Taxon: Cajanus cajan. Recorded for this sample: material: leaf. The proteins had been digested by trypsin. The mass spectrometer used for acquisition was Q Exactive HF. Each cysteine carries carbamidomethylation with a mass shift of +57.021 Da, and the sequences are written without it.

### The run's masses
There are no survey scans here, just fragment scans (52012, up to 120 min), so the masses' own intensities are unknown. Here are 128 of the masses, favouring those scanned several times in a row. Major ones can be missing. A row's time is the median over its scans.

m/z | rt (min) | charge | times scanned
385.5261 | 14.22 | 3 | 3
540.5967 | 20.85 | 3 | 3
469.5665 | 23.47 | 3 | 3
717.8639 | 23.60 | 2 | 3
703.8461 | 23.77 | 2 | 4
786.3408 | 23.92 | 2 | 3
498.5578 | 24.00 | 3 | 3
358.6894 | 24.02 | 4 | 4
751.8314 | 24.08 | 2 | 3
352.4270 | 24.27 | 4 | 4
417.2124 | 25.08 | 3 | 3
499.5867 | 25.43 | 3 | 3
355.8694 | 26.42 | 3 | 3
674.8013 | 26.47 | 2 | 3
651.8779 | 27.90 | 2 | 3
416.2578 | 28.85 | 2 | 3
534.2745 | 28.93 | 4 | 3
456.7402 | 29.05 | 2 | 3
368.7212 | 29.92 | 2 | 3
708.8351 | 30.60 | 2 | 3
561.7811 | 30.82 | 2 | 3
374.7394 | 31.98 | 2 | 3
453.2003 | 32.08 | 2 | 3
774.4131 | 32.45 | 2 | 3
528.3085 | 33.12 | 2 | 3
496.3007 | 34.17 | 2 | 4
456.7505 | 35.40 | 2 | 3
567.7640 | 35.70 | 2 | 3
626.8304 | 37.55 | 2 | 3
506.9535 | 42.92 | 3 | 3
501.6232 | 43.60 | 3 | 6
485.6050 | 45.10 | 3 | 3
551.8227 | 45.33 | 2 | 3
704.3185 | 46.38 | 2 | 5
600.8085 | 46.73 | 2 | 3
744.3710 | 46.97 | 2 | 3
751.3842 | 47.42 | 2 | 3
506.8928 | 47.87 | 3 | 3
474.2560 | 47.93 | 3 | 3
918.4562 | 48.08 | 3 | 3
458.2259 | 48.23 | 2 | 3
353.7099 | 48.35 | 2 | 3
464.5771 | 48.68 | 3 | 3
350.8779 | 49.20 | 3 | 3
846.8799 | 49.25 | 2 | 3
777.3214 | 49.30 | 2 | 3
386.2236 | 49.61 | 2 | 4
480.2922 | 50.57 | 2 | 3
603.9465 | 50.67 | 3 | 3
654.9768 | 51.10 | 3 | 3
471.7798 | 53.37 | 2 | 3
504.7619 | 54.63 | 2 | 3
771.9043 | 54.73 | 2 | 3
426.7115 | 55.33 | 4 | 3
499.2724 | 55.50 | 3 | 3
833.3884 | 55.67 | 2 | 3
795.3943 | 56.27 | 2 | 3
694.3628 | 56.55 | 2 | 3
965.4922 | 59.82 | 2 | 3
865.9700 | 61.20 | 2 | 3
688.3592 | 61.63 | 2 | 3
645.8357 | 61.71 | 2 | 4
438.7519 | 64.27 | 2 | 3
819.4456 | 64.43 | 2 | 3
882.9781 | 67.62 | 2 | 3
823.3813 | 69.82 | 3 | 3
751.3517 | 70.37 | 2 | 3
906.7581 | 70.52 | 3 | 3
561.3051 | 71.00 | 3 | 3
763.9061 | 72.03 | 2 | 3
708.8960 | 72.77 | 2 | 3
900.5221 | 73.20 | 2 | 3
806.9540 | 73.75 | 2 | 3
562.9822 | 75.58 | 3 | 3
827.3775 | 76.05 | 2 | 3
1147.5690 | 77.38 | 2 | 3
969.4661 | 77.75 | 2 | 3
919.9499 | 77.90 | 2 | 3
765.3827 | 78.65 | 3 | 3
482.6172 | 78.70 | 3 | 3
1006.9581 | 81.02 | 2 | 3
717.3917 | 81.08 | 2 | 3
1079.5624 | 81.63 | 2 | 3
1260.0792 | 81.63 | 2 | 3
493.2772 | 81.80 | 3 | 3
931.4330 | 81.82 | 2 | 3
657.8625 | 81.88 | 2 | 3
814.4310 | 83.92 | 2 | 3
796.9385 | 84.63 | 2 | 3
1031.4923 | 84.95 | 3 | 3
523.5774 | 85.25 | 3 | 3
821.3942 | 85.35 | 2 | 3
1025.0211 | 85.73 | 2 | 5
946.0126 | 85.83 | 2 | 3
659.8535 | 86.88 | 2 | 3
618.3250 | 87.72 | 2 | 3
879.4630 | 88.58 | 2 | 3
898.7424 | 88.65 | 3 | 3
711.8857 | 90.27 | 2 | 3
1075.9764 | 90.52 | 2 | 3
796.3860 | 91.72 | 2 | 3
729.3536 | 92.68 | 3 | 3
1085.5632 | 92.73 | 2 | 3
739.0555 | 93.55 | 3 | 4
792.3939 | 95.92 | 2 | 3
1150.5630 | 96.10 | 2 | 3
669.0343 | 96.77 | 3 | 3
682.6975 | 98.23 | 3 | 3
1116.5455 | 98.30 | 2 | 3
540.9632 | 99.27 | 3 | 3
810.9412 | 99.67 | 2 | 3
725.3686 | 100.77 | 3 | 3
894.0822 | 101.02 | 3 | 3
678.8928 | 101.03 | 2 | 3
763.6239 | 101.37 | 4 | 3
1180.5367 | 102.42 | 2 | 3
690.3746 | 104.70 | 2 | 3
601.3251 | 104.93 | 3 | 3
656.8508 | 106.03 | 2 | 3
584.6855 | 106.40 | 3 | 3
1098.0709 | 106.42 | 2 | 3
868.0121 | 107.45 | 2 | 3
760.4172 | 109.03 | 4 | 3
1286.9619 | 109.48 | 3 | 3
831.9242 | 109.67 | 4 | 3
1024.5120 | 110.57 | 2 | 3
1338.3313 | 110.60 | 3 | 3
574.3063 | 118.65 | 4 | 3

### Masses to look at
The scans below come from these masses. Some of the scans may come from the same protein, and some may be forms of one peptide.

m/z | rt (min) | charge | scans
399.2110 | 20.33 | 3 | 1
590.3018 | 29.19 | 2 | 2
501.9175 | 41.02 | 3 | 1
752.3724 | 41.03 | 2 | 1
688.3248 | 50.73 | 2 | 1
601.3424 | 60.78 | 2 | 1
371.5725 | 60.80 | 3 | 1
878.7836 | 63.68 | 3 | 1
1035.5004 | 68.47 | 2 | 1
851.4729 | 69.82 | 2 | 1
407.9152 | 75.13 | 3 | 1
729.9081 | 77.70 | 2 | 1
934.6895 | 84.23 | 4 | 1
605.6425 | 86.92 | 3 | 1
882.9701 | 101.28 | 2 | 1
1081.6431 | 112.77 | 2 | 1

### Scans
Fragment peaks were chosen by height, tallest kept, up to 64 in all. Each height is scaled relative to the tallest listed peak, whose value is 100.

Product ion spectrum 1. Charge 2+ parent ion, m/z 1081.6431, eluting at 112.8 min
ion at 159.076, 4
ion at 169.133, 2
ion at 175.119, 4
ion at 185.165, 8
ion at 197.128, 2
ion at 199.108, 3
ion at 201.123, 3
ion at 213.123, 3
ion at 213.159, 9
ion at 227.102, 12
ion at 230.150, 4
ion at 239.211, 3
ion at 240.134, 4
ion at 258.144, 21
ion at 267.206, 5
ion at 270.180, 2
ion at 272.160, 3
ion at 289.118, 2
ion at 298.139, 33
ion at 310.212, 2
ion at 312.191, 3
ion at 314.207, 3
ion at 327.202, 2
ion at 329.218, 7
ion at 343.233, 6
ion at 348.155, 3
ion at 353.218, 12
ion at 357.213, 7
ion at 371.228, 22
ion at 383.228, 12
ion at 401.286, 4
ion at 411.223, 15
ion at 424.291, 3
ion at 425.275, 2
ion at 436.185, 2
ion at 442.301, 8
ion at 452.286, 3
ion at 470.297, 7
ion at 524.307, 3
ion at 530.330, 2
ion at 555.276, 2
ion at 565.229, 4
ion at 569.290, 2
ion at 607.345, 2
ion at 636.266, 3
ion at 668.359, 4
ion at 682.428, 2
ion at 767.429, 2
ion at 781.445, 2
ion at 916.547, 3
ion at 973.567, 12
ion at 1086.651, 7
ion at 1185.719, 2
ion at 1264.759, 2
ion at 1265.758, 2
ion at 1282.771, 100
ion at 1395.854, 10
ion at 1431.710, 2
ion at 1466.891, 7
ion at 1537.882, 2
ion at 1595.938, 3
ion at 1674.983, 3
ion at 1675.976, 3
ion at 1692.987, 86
Candidate peptides:
1. IVTGVPEAIPVIGSSLVELLR	almost certain
Assignments: 159.076 (internal TG), 169.133 (internal VP-CO), 175.119 (y1), 185.165 (a2), 197.128 (internal VP), 199.108 (internal PE-CO), 201.123 (internal VT), 213.159 (b2), 227.102 (internal PE), 240.134 (internal VTG-H2O), 258.144 (internal VTG), 270.180 (internal VIG), 298.139 (internal PEA), 310.212 (internal IPV), 314.207 (b3), 343.233 (a4), 353.218 (b4-H2O), 357.213 (internal VTGV), 371.228 (b4), 401.286 (y3), 411.223 (internal PEAI), 442.301 (a5), 452.286 (b5-H2O), 470.297 (b5), 530.330 (y4), 607.345 (internal PEAIPV), 767.429 (b8), 916.547 (y8), 973.567 (y9), 1086.651 (y10), 1185.719 (y11), 1264.759 (y12-H2O), 1265.758 (y12-H2O isotope), 1282.771 (y12), 1395.854 (y13), 1466.891 (y14), 1595.938 (y15), 1674.983 (y16-H2O), 1675.976 (y16-H2O isotope), 1692.987 (y16)

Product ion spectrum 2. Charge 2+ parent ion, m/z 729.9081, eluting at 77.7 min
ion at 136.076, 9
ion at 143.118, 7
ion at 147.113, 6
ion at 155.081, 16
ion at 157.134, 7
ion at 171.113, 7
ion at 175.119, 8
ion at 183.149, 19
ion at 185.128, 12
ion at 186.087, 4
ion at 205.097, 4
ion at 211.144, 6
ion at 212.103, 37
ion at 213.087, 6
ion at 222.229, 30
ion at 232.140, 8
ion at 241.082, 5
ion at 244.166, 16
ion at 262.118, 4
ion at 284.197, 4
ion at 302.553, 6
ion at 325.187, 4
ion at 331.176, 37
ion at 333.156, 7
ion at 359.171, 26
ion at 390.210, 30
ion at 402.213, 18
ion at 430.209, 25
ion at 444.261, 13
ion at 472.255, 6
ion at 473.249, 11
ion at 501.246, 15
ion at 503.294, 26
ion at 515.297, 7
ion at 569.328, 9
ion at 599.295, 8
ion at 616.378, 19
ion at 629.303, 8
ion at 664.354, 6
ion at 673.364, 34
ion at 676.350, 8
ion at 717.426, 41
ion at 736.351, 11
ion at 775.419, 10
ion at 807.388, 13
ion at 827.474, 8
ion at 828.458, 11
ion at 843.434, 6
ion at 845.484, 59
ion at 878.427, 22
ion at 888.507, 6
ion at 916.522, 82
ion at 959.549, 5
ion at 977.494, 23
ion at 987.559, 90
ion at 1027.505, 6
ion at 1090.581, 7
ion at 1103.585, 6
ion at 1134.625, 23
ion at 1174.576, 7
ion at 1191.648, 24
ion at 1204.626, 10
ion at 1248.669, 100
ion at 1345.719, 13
Candidate peptides:
1. LPGGFAAQTIIGTGR	almost certain
Assignments: 143.118 (internal IG-CO), 155.081 (internal PG), 171.113 (internal IG), 175.119 (y1), 183.149 (a2), 211.144 (b2), 212.103 (internal PGG), 232.140 (y2), 262.118 (internal GGF), 284.197 (internal IIG), 325.187 (b4), 359.171 (internal PGGF), 390.210 (y4), 430.209 (internal PGGFA), 444.261 (a5), 472.255 (b5), 501.246 (internal PGGFAA), 503.294 (y5), 616.378 (y6), 664.354 (y14-H2O(2+)), 673.364 (y14(2+)), 717.426 (y7), 827.474 (y8-H2O), 828.458 (y8-NH3), 843.434 (b9), 845.484 (y8), 916.522 (y9), 987.559 (y10), 1134.625 (y11), 1191.648 (y12), 1248.669 (y13), 1345.719 (y14)
Probably mixed in: FGQEEETYNIVAAHGYFGR (3+, m/z 730.01): 205.097 (b2), 333.156 (b3), 599.295 (y5), 736.351 (y6), 807.388 (y7), 878.427 (y8), 977.494 (y9), 1090.581 (y10), 1204.626 (y11)

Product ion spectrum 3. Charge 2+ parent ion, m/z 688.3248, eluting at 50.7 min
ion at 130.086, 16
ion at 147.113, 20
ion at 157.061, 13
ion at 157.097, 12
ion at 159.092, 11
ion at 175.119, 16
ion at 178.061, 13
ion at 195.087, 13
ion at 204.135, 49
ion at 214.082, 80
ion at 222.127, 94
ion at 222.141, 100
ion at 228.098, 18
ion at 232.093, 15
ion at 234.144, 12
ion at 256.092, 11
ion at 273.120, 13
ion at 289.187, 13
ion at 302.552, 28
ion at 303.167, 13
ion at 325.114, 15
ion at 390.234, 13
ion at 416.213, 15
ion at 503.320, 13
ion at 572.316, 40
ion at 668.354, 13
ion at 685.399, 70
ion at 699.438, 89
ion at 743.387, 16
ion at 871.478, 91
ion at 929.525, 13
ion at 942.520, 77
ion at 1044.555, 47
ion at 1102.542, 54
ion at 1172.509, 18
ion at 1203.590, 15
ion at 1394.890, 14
Candidate peptides:
1. DGTCAWLRPDGK	almost certain
Assignments: 130.086 (y1-NH3), 147.113 (y1), 159.092 (imm W), 204.135 (y2), 256.092 (b3-H2O), 416.213 (y4), 572.316 (y5), 685.399 (y6), 871.478 (y7), 942.520 (y8), 1102.542 (y9), 1172.509 (b10), 1203.590 (y10)

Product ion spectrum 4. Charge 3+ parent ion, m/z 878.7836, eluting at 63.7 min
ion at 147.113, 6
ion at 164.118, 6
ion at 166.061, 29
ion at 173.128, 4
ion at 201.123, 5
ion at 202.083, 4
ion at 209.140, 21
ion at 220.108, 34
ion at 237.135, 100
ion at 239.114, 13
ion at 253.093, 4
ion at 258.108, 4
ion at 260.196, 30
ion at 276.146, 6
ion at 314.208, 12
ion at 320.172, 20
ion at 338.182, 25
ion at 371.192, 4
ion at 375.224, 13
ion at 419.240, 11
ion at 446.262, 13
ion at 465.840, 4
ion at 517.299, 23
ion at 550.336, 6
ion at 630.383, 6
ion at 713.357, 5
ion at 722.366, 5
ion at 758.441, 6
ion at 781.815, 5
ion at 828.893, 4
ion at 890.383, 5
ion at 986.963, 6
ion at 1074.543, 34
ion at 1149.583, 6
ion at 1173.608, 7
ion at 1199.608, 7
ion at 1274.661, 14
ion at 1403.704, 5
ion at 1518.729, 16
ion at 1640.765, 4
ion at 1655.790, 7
Candidate peptides:
1. VHTVLISTQHDETVSNDQIAADLK	almost certain
Assignments: 147.113 (y1), 173.128 (internal TV-CO), 201.123 (internal TV), 202.083 (internal SN), 209.140 (a2), 237.135 (b2), 239.114 (internal HT), 253.093 (internal HD), 258.108 (internal AAD), 260.196 (y2), 314.208 (internal TVL), 320.172 (b3-H2O), 338.182 (b3), 371.192 (internal IAAD), 375.224 (y3), 419.240 (b4-H2O), 446.262 (y4), 517.299 (y5), 550.336 (b5), 630.383 (y6), 722.366 (b13-H2O(2+)), 758.441 (y7), 1074.543 (y10), 1173.608 (y11), 1199.608 (y22(2+)), 1274.661 (y12), 1403.704 (y13), 1518.729 (y14), 1655.790 (y15)

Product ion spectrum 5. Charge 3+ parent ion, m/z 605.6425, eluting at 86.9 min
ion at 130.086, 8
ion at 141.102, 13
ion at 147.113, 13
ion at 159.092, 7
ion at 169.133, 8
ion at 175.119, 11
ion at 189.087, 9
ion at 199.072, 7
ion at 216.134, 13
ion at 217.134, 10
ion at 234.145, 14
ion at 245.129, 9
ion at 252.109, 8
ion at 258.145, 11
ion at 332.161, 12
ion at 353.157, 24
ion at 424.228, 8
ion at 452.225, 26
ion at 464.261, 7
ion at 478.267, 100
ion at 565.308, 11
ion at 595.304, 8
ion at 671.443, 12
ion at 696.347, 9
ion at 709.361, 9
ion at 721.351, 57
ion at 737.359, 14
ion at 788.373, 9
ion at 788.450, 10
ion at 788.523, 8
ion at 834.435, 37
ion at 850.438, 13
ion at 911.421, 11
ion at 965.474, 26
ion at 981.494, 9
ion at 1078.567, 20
Candidate peptides:
1. DGLTGGHVIMLGADPFSK	highly likely
Assignments: 130.086 (y1-NH3), 147.113 (y1), 216.134 (y2-H2O), 217.134 (internal PF-CO), 234.145 (y2), 245.129 (internal PF), 252.109 (internal GGH), 258.145 (a3), 332.161 (internal PFS), 353.157 (internal TGGH), 478.267 (y4), 709.361 (a8), 721.351 (y7), 737.359 (b8), 834.435 (y8), 850.438 (b9), 965.474 (y9), 1078.567 (y10)

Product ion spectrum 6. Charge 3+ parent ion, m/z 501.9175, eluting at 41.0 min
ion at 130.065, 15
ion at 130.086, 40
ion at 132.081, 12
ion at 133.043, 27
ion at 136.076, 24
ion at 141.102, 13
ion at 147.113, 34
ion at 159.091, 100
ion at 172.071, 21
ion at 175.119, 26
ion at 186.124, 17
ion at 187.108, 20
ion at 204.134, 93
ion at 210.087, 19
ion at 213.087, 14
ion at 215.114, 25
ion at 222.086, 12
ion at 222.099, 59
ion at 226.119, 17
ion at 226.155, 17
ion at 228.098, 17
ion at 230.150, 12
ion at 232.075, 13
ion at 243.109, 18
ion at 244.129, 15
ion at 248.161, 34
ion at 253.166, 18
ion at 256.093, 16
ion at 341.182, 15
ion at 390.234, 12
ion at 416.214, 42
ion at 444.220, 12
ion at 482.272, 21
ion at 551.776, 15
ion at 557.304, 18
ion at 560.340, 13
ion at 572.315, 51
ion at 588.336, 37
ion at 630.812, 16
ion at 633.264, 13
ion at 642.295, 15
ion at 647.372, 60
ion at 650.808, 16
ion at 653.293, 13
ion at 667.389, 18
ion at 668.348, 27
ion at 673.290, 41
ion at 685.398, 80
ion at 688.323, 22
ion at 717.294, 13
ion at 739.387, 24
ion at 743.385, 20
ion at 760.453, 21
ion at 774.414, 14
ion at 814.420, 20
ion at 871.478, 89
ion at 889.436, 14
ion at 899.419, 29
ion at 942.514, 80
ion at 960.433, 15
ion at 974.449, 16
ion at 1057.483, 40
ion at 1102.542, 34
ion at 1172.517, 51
Compared with scan 3, this peptide measures about 128.10 Da heavier. The peaks in common include scan 3's y1, y2, y4, y5, y6, y7, y8 and y9.
Candidate peptides:
1. KDGTCAWLRPDGK	almost certain
Assignments: 130.086 (y1-NH3), 133.043 (imm C(cam)), 147.113 (y1), 159.091 (imm W), 186.124 (y2-H2O), 187.108 (y2-NH3), 204.134 (y2), 213.087 (internal PD), 226.119 (b2-H2O), 232.075 (internal CA), 244.129 (b2), 416.214 (y4), 482.272 (internal LRPD), 551.776 (y9(2+)), 572.315 (y5), 630.812 (y11(2+)), 633.264 (b6), 642.295 (b11-NH3(2+)), 650.808 (b11(2+)), 667.389 (y6-H2O), 685.398 (y6), 688.323 (y12(2+)), 871.478 (y7), 942.514 (y8), 1102.542 (y9)

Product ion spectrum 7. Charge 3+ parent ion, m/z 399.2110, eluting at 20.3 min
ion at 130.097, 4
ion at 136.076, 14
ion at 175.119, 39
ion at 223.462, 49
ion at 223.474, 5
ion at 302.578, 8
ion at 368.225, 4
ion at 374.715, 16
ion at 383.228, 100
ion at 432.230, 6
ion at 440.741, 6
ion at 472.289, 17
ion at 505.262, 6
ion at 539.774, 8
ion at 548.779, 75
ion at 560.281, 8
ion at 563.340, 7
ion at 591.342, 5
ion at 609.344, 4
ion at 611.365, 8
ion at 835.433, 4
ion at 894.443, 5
Candidate peptides:
1. VSEDHRSPLR	almost certain
Assignments: 175.119 (y1), 374.715 (y6-NH3(2+)), 383.228 (y6(2+)), 432.230 (y7-NH3(2+)), 440.741 (y7(2+)), 472.289 (y4), 505.262 (y8(2+)), 539.774 (y9-H2O(2+)), 548.779 (y9(2+)), 611.365 (y5-NH3)

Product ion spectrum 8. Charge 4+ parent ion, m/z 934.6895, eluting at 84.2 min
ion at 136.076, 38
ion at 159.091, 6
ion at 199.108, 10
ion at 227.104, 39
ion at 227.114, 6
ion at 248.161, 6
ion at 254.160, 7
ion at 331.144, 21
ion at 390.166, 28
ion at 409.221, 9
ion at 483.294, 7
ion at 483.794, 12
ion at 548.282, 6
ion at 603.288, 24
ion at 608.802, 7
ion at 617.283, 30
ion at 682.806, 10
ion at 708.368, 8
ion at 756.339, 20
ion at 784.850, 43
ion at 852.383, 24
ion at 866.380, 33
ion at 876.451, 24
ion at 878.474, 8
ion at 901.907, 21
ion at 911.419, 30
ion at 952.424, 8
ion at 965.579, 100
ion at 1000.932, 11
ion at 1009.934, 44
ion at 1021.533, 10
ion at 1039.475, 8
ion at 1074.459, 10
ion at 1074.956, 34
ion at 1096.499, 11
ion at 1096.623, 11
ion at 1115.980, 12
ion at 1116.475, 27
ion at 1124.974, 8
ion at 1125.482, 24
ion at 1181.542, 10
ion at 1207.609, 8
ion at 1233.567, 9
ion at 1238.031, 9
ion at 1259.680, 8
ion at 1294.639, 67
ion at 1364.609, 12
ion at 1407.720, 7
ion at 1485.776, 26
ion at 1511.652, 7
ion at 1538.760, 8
Candidate peptides:
1. RPEEVGAGDQGHMFGYATDETPEYMPLSHVLATK picked at isotope +2	almost certain
Assignments: 136.076 (imm Y), 199.108 (internal TP), 227.104 (internal PE), 248.161 (y2), 254.160 (b2), 390.166 (internal PEY), 483.294 (y9(2+)), 483.794 (y9(2+) isotope), 617.283 (b12(2+)), 682.806 (b13(2+)), 756.339 (b14(2+)), 784.850 (b15(2+)), 866.380 (b16(2+)), 901.907 (b17(2+)), 911.419 (b9), 952.424 (b18(2+)), 965.579 (y9), 1000.932 (b19-H2O(2+)), 1009.934 (b19(2+)), 1039.475 (b10), 1074.459 (b20(2+)), 1074.956 (b20(2+) isotope), 1096.499 (b11), 1096.623 (y10), 1115.980 (b21-H2O(2+)), 1116.475 (b21-NH3(2+)), 1124.974 (b21(2+)), 1125.482 (b21(2+) isotope), 1233.567 (b12), 1238.031 (b23(2+)), 1259.680 (y11), 1364.609 (b13), 1485.776 (y13), 1511.652 (b14)

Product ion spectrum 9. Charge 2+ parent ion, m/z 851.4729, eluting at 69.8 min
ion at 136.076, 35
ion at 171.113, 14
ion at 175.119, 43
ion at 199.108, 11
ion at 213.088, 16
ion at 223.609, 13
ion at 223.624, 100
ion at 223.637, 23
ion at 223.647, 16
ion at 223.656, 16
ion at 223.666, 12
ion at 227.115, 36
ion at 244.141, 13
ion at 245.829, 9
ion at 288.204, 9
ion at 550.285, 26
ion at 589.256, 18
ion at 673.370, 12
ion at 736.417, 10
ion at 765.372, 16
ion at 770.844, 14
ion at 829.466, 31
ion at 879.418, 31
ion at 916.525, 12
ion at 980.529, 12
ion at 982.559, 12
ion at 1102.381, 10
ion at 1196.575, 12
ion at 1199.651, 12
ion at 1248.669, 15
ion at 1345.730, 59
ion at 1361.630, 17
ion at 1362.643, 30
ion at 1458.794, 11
Relative to scan 2, the neutral mass is about 243.13 Da heavier. The peaks in common include that scan's y1, y9, y13, y14 and y14(2+).
Candidate peptides:
1. SRLPGGFAAQTIIGTGR	highly likely
Assignments: 175.119 (y1), 227.115 (b2-NH3), 244.141 (b2), 673.370 (y14(2+)), 916.525 (y9), 1199.651 (b12), 1248.669 (y13), 1345.730 (y14), 1458.794 (y15)

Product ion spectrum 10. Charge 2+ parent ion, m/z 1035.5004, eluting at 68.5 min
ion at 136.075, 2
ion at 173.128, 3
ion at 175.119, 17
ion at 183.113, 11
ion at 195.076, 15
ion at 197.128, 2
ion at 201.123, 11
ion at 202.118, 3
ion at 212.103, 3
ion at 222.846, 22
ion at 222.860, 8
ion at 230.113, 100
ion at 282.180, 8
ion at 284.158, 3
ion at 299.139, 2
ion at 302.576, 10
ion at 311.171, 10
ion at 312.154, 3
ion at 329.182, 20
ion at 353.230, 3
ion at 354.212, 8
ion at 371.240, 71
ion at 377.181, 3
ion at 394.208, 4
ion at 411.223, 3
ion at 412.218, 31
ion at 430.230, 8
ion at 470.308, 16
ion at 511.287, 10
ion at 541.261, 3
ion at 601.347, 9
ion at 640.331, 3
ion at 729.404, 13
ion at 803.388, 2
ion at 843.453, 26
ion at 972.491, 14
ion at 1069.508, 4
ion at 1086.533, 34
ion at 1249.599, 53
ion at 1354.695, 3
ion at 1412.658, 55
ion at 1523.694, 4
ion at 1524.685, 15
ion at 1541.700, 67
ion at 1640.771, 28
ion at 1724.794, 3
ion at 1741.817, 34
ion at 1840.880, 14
Candidate peptides:
1. TQVTVEYYNENGAMVPVR	almost certain
Assignments: 136.075 (imm Y), 173.128 (internal VT-CO), 175.119 (y1), 183.113 (internal VT-H2O), 197.128 (internal VP), 201.123 (internal VT), 202.118 (a2), 212.103 (b2-H2O), 230.113 (b2), 311.171 (b3-H2O), 312.154 (b3-NH3), 329.182 (b3), 353.230 (y3-H2O), 354.212 (y3-NH3), 371.240 (y3), 412.218 (b4-H2O), 430.230 (b4), 470.308 (y4), 511.287 (b5-H2O), 601.347 (y5), 640.331 (b6-H2O), 729.404 (y7), 803.388 (b7-H2O), 843.453 (y8), 972.491 (y9), 1069.508 (y10-NH3), 1086.533 (y10), 1249.599 (y11), 1412.658 (y12), 1523.694 (y13-H2O), 1524.685 (y13-NH3), 1541.700 (y13), 1640.771 (y14), 1724.794 (y15-NH3), 1741.817 (y15), 1840.880 (y16)

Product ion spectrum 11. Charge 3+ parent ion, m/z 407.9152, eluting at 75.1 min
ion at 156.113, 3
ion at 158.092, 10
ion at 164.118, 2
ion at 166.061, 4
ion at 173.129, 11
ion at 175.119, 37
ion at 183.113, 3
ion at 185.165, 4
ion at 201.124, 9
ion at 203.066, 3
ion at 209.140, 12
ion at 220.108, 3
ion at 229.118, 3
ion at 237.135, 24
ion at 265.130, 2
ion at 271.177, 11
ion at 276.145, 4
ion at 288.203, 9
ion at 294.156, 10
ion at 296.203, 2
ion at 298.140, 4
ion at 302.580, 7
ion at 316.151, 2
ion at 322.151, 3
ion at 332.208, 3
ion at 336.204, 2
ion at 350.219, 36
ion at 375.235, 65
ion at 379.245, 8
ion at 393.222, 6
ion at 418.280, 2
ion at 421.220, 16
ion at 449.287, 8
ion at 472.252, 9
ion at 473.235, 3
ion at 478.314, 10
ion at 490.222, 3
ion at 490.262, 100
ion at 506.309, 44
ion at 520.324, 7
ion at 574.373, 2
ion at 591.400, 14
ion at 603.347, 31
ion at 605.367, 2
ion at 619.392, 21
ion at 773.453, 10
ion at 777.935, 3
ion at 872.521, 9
Candidate peptides:
1. IVHVGILDSLR	almost certain
Assignments: 158.092 (y1-NH3), 173.129 (internal SL-CO), 175.119 (y1), 183.113 (internal SL-H2O), 185.165 (a2), 201.124 (internal SL), 203.066 (internal DS), 209.140 (internal VH-CO), 229.118 (internal LD), 237.135 (internal VH), 271.177 (y2-NH3), 288.203 (y2), 294.156 (internal HVG), 298.140 (internal LDS-H2O), 316.151 (internal LDS), 332.208 (b3-H2O), 336.204 (internal VHV), 350.219 (b3), 375.235 (y3), 393.222 (internal VHVG), 449.287 (b4), 472.252 (y4-H2O), 473.235 (y4-NH3), 478.314 (a5), 490.262 (y4), 506.309 (b5), 591.400 (a6), 603.347 (y5), 619.392 (b6), 773.453 (y7), 872.521 (y8)

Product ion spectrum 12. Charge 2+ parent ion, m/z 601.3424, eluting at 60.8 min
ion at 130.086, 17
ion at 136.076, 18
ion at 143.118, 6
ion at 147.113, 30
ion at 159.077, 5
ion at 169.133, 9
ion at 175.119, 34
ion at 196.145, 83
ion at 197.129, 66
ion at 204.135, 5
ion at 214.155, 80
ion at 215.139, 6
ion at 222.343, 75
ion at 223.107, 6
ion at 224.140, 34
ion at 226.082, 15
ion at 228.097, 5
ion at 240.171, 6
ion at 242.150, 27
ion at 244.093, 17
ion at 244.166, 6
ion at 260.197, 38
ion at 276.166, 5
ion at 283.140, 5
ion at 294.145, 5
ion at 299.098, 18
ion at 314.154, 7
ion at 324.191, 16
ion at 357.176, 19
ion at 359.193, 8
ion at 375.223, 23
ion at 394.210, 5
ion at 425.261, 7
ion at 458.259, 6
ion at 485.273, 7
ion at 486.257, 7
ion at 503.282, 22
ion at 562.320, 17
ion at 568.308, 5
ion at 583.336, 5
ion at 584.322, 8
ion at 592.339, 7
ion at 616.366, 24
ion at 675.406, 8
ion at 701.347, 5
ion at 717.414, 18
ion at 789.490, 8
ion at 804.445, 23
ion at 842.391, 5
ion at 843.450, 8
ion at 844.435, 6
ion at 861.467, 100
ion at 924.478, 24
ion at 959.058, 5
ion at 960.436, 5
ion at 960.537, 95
Candidate peptides:
1. QIVGSTLQDLK	almost certain
Assignments: 130.086 (y1-NH3), 147.113 (y1), 197.129 (internal TL-H2O), 214.155 (a2), 215.139 (internal TL), 224.140 (b2-H2O), 242.150 (b2), 244.093 (internal QD), 260.197 (y2), 324.191 (b3-NH3), 357.176 (internal LQD), 359.193 (internal GSTL), 375.223 (y3), 394.210 (y7-NH3(2+)), 485.273 (b5), 486.257 (y4-NH3), 503.282 (y4), 568.308 (b6-H2O), 592.339 (parent-H2O(2+)), 616.366 (y5), 717.414 (y6), 804.445 (y7), 843.450 (y8-H2O), 844.435 (y8-NH3), 861.467 (y8), 924.478 (b9-H2O), 960.537 (y9)

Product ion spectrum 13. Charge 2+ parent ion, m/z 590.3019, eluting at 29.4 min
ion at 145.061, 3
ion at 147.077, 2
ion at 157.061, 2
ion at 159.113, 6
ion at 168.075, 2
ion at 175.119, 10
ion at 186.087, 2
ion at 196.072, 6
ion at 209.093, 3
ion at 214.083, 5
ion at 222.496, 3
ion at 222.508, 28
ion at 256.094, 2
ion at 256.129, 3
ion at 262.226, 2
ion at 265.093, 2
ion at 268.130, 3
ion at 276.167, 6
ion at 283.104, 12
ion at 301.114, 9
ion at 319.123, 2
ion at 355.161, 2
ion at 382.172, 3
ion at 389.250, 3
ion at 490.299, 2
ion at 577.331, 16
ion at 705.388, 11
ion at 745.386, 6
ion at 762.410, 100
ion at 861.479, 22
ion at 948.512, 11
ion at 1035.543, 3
Candidate peptides:
1. GSSSVGQSTLTR	almost certain
Assignments: 145.061 (b2), 175.119 (y1), 186.087 (internal GQ), 214.083 (b3-H2O), 276.167 (y2), 301.114 (b4-H2O), 319.123 (b4), 389.250 (y3), 490.299 (y4), 577.331 (y5), 705.388 (y6), 745.386 (y7-NH3), 762.410 (y7), 861.479 (y8), 948.512 (y9), 1035.543 (y10)

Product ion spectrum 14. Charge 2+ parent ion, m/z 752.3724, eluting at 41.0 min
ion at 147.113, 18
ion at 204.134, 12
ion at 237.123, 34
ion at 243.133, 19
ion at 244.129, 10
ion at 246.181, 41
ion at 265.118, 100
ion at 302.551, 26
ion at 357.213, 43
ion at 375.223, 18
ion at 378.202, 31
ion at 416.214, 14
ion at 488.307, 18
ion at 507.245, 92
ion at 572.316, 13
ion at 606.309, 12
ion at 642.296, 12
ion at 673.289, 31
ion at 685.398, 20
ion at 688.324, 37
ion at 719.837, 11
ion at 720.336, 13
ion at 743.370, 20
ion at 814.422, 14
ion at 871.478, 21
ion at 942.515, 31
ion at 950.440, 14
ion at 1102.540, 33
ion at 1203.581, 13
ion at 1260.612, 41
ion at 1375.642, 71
The same neutral mass as scan 6, at another charge and at about the same time. The peaks in common include scan 6's y2, y4, y5, y6, y7, y8, y9 and y12(2+).
Candidate peptides:
1. KDGTCAWLRPDGK	almost certain
Assignments: 147.113 (y1), 204.134 (y2), 244.129 (b2), 416.214 (y4), 572.316 (y5), 642.296 (b11-NH3(2+)), 685.398 (y6), 688.324 (y12(2+)), 743.370 (parent-H2O(2+)), 871.478 (y7), 942.515 (y8), 1102.540 (y9), 1203.581 (y10), 1260.612 (y11), 1375.642 (y12)

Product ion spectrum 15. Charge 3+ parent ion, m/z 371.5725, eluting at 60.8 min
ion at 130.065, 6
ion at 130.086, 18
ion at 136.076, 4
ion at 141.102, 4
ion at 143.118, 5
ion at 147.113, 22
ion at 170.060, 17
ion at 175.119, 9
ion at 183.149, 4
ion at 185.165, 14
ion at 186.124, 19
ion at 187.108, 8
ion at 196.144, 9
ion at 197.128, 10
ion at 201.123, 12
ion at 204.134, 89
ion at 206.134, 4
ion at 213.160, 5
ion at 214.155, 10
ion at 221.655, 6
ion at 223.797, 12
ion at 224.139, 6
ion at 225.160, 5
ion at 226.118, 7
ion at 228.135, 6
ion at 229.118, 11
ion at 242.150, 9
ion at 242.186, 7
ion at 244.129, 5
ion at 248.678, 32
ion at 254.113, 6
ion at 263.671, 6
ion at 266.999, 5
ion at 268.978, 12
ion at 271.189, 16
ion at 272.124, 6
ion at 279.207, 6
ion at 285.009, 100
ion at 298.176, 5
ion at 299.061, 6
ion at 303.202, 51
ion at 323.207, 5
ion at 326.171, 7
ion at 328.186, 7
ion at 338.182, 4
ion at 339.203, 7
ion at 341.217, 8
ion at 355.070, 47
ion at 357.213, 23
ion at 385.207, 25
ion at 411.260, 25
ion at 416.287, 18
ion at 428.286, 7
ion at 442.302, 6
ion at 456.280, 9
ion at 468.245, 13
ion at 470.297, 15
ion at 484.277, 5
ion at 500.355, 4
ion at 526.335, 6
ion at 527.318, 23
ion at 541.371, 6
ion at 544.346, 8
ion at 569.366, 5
Candidate peptides:
1. LKDLVQIVGK	almost certain
Assignments: 130.086 (y1-NH3), 147.113 (y1), 186.124 (y2-H2O), 187.108 (y2-NH3), 204.134 (y2), 225.160 (b2-NH3), 242.186 (b2), 303.202 (y3), 328.186 (internal DLV), 339.203 (b3-H2O), 341.217 (internal LVQ), 357.213 (b3), 416.287 (y4), 442.302 (a4), 456.280 (internal KDLV), 470.297 (b4), 527.318 (y5-NH3), 541.371 (a5), 544.346 (y5), 569.366 (b5)

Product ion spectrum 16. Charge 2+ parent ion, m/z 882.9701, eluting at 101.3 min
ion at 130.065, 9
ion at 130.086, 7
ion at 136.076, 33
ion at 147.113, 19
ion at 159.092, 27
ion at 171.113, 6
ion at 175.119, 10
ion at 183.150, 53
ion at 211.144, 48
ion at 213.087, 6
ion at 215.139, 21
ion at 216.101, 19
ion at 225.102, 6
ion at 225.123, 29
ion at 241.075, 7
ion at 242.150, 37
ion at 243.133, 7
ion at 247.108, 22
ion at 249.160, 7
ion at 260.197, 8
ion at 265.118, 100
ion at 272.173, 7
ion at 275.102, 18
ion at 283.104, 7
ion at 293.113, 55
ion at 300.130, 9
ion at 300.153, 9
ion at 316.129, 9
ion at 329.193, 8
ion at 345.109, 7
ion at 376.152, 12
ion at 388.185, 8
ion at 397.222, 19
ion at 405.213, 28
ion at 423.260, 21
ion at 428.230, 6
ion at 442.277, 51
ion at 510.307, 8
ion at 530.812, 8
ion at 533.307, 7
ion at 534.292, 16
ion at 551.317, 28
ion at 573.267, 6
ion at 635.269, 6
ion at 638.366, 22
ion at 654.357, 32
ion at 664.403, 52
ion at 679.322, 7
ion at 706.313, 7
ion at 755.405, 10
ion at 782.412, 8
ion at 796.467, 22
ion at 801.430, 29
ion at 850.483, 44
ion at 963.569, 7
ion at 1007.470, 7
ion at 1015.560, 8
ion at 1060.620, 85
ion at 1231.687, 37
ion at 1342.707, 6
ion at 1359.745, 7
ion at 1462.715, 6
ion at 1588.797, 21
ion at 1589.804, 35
Candidate peptides:
1. EYLQGNPLWLQYIK	almost certain
Assignments: 130.086 (y1-NH3), 136.076 (imm Y), 147.113 (y1), 159.092 (imm W), 183.150 (internal PL-CO), 211.144 (internal PL), 242.150 (internal LQ), 260.197 (y2), 265.118 (a2), 275.102 (b2-H2O), 293.113 (b2), 300.130 (internal QGN), 388.185 (b3-H2O), 397.222 (internal PLW), 405.213 (internal YLQ), 423.260 (y3), 428.230 (internal WLQ), 510.307 (internal PLWL), 530.812 (y8(2+)), 533.307 (y4-H2O), 534.292 (y4-NH3), 551.317 (y4), 573.267 (b5-H2O), 638.366 (internal PLWLQ), 664.403 (y5), 801.430 (internal PLWLQY), 850.483 (y6), 963.569 (y7), 1060.620 (y8), 1231.687 (y10), 1342.707 (y11-NH3), 1359.745 (y11)

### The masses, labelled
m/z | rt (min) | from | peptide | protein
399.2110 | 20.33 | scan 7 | VSEDHRSPLR | Small ribosomal subunit protein uS9c (A0A151RWQ2)
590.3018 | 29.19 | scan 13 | GSSSVGQSTLTR | petB
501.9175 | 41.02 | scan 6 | KDGTCAWLRPDGK | S-adenosylmethionine synthase (A0A151TXG0)
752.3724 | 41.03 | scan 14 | KDGTCAWLRPDGK | S-adenosylmethionine synthase (A0A151TXG0)
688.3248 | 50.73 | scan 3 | DGTCAWLRPDGK | S-adenosylmethionine synthase (A0A151TXG0)
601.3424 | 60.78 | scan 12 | QIVGSTLQDLK | 1-(5-phosphoribosyl)-5-[(5-phosphoribosylamino)methylideneamino] imidazole-4-carboxamide isomerase HISN3, chloroplastic (A0A151SRK4)
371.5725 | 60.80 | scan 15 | LKDLVQIVGK | 1-(5-phosphoribosyl)-5-[(5-phosphoribosylamino)methylideneamino] imidazole-4-carboxamide isomerase HISN3, chloroplastic (A0A151SRK4)
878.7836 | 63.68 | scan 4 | VHTVLISTQHDETVSNDQIAADLK | S-adenosylmethionine synthase (A0A151TXG0)
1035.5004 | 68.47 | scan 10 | TQVTVEYYNENGAMVPVR | S-adenosylmethionine synthase (A0A151TXG0)
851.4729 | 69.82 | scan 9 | SRLPGGFAAQTIIGTGR | Small ribosomal subunit protein uS9c (A0A151RWQ2)
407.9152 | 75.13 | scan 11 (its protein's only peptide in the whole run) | IVHVGILDSLR | Translation initiation factor IF-2, chloroplastic (A0A151TDG6) (rests on one peptide)
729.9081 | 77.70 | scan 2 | LPGGFAAQTIIGTGR | Small ribosomal subunit protein uS9c (A0A151RWQ2)
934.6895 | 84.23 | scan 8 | RPEEVGAGDQGHMFGYATDETPEYMPLSHVLATK picked at isotope +2 | S-adenosylmethionine synthase (A0A151TXG0)
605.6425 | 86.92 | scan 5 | DGLTGGHVIMLGADPFSK | 1-(5-phosphoribosyl)-5-[(5-phosphoribosylamino)methylideneamino] imidazole-4-carboxamide isomerase HISN3, chloroplastic (A0A151SRK4)
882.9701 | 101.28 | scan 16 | EYLQGNPLWLQYIK | Small ribosomal subunit protein uS9c (A0A151RWQ2)
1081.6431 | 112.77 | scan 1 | IVTGVPEAIPVIGSSLVELLR | petB

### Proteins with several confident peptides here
- Scans 1 and 13: 2 peptides of Cytochrome b6 (petB, A0A1S5RW21). These scans cover residues 151-183 of its 216 residues.
- Scans 2, 7, 9 and 16: 4 peptides of Small ribosomal subunit protein uS9c (KK1_031404, A0A151RWQ2). These scans cover residues 68-84, 110-123 and 164-173 of its 204 residues.
- Scans 3, 4, 6, 8, 10 and 14: 5 peptides of S-adenosylmethionine synthase (KK1_011011, A0A151TXG0). These scans cover residues 116-149 and 159-213 of its 358 residues.
- Scans 5, 12 and 15: 3 peptides of 1-(5-phosphoribosyl)-5-[(5-phosphoribosylamino)methylideneamino] imidazole-4-carboxamide isomerase HISN3, chloroplastic (KK1_003640, A0A151SRK4). These scans cover residues 21-31, 55-72 and 125-134 of its 191 residues.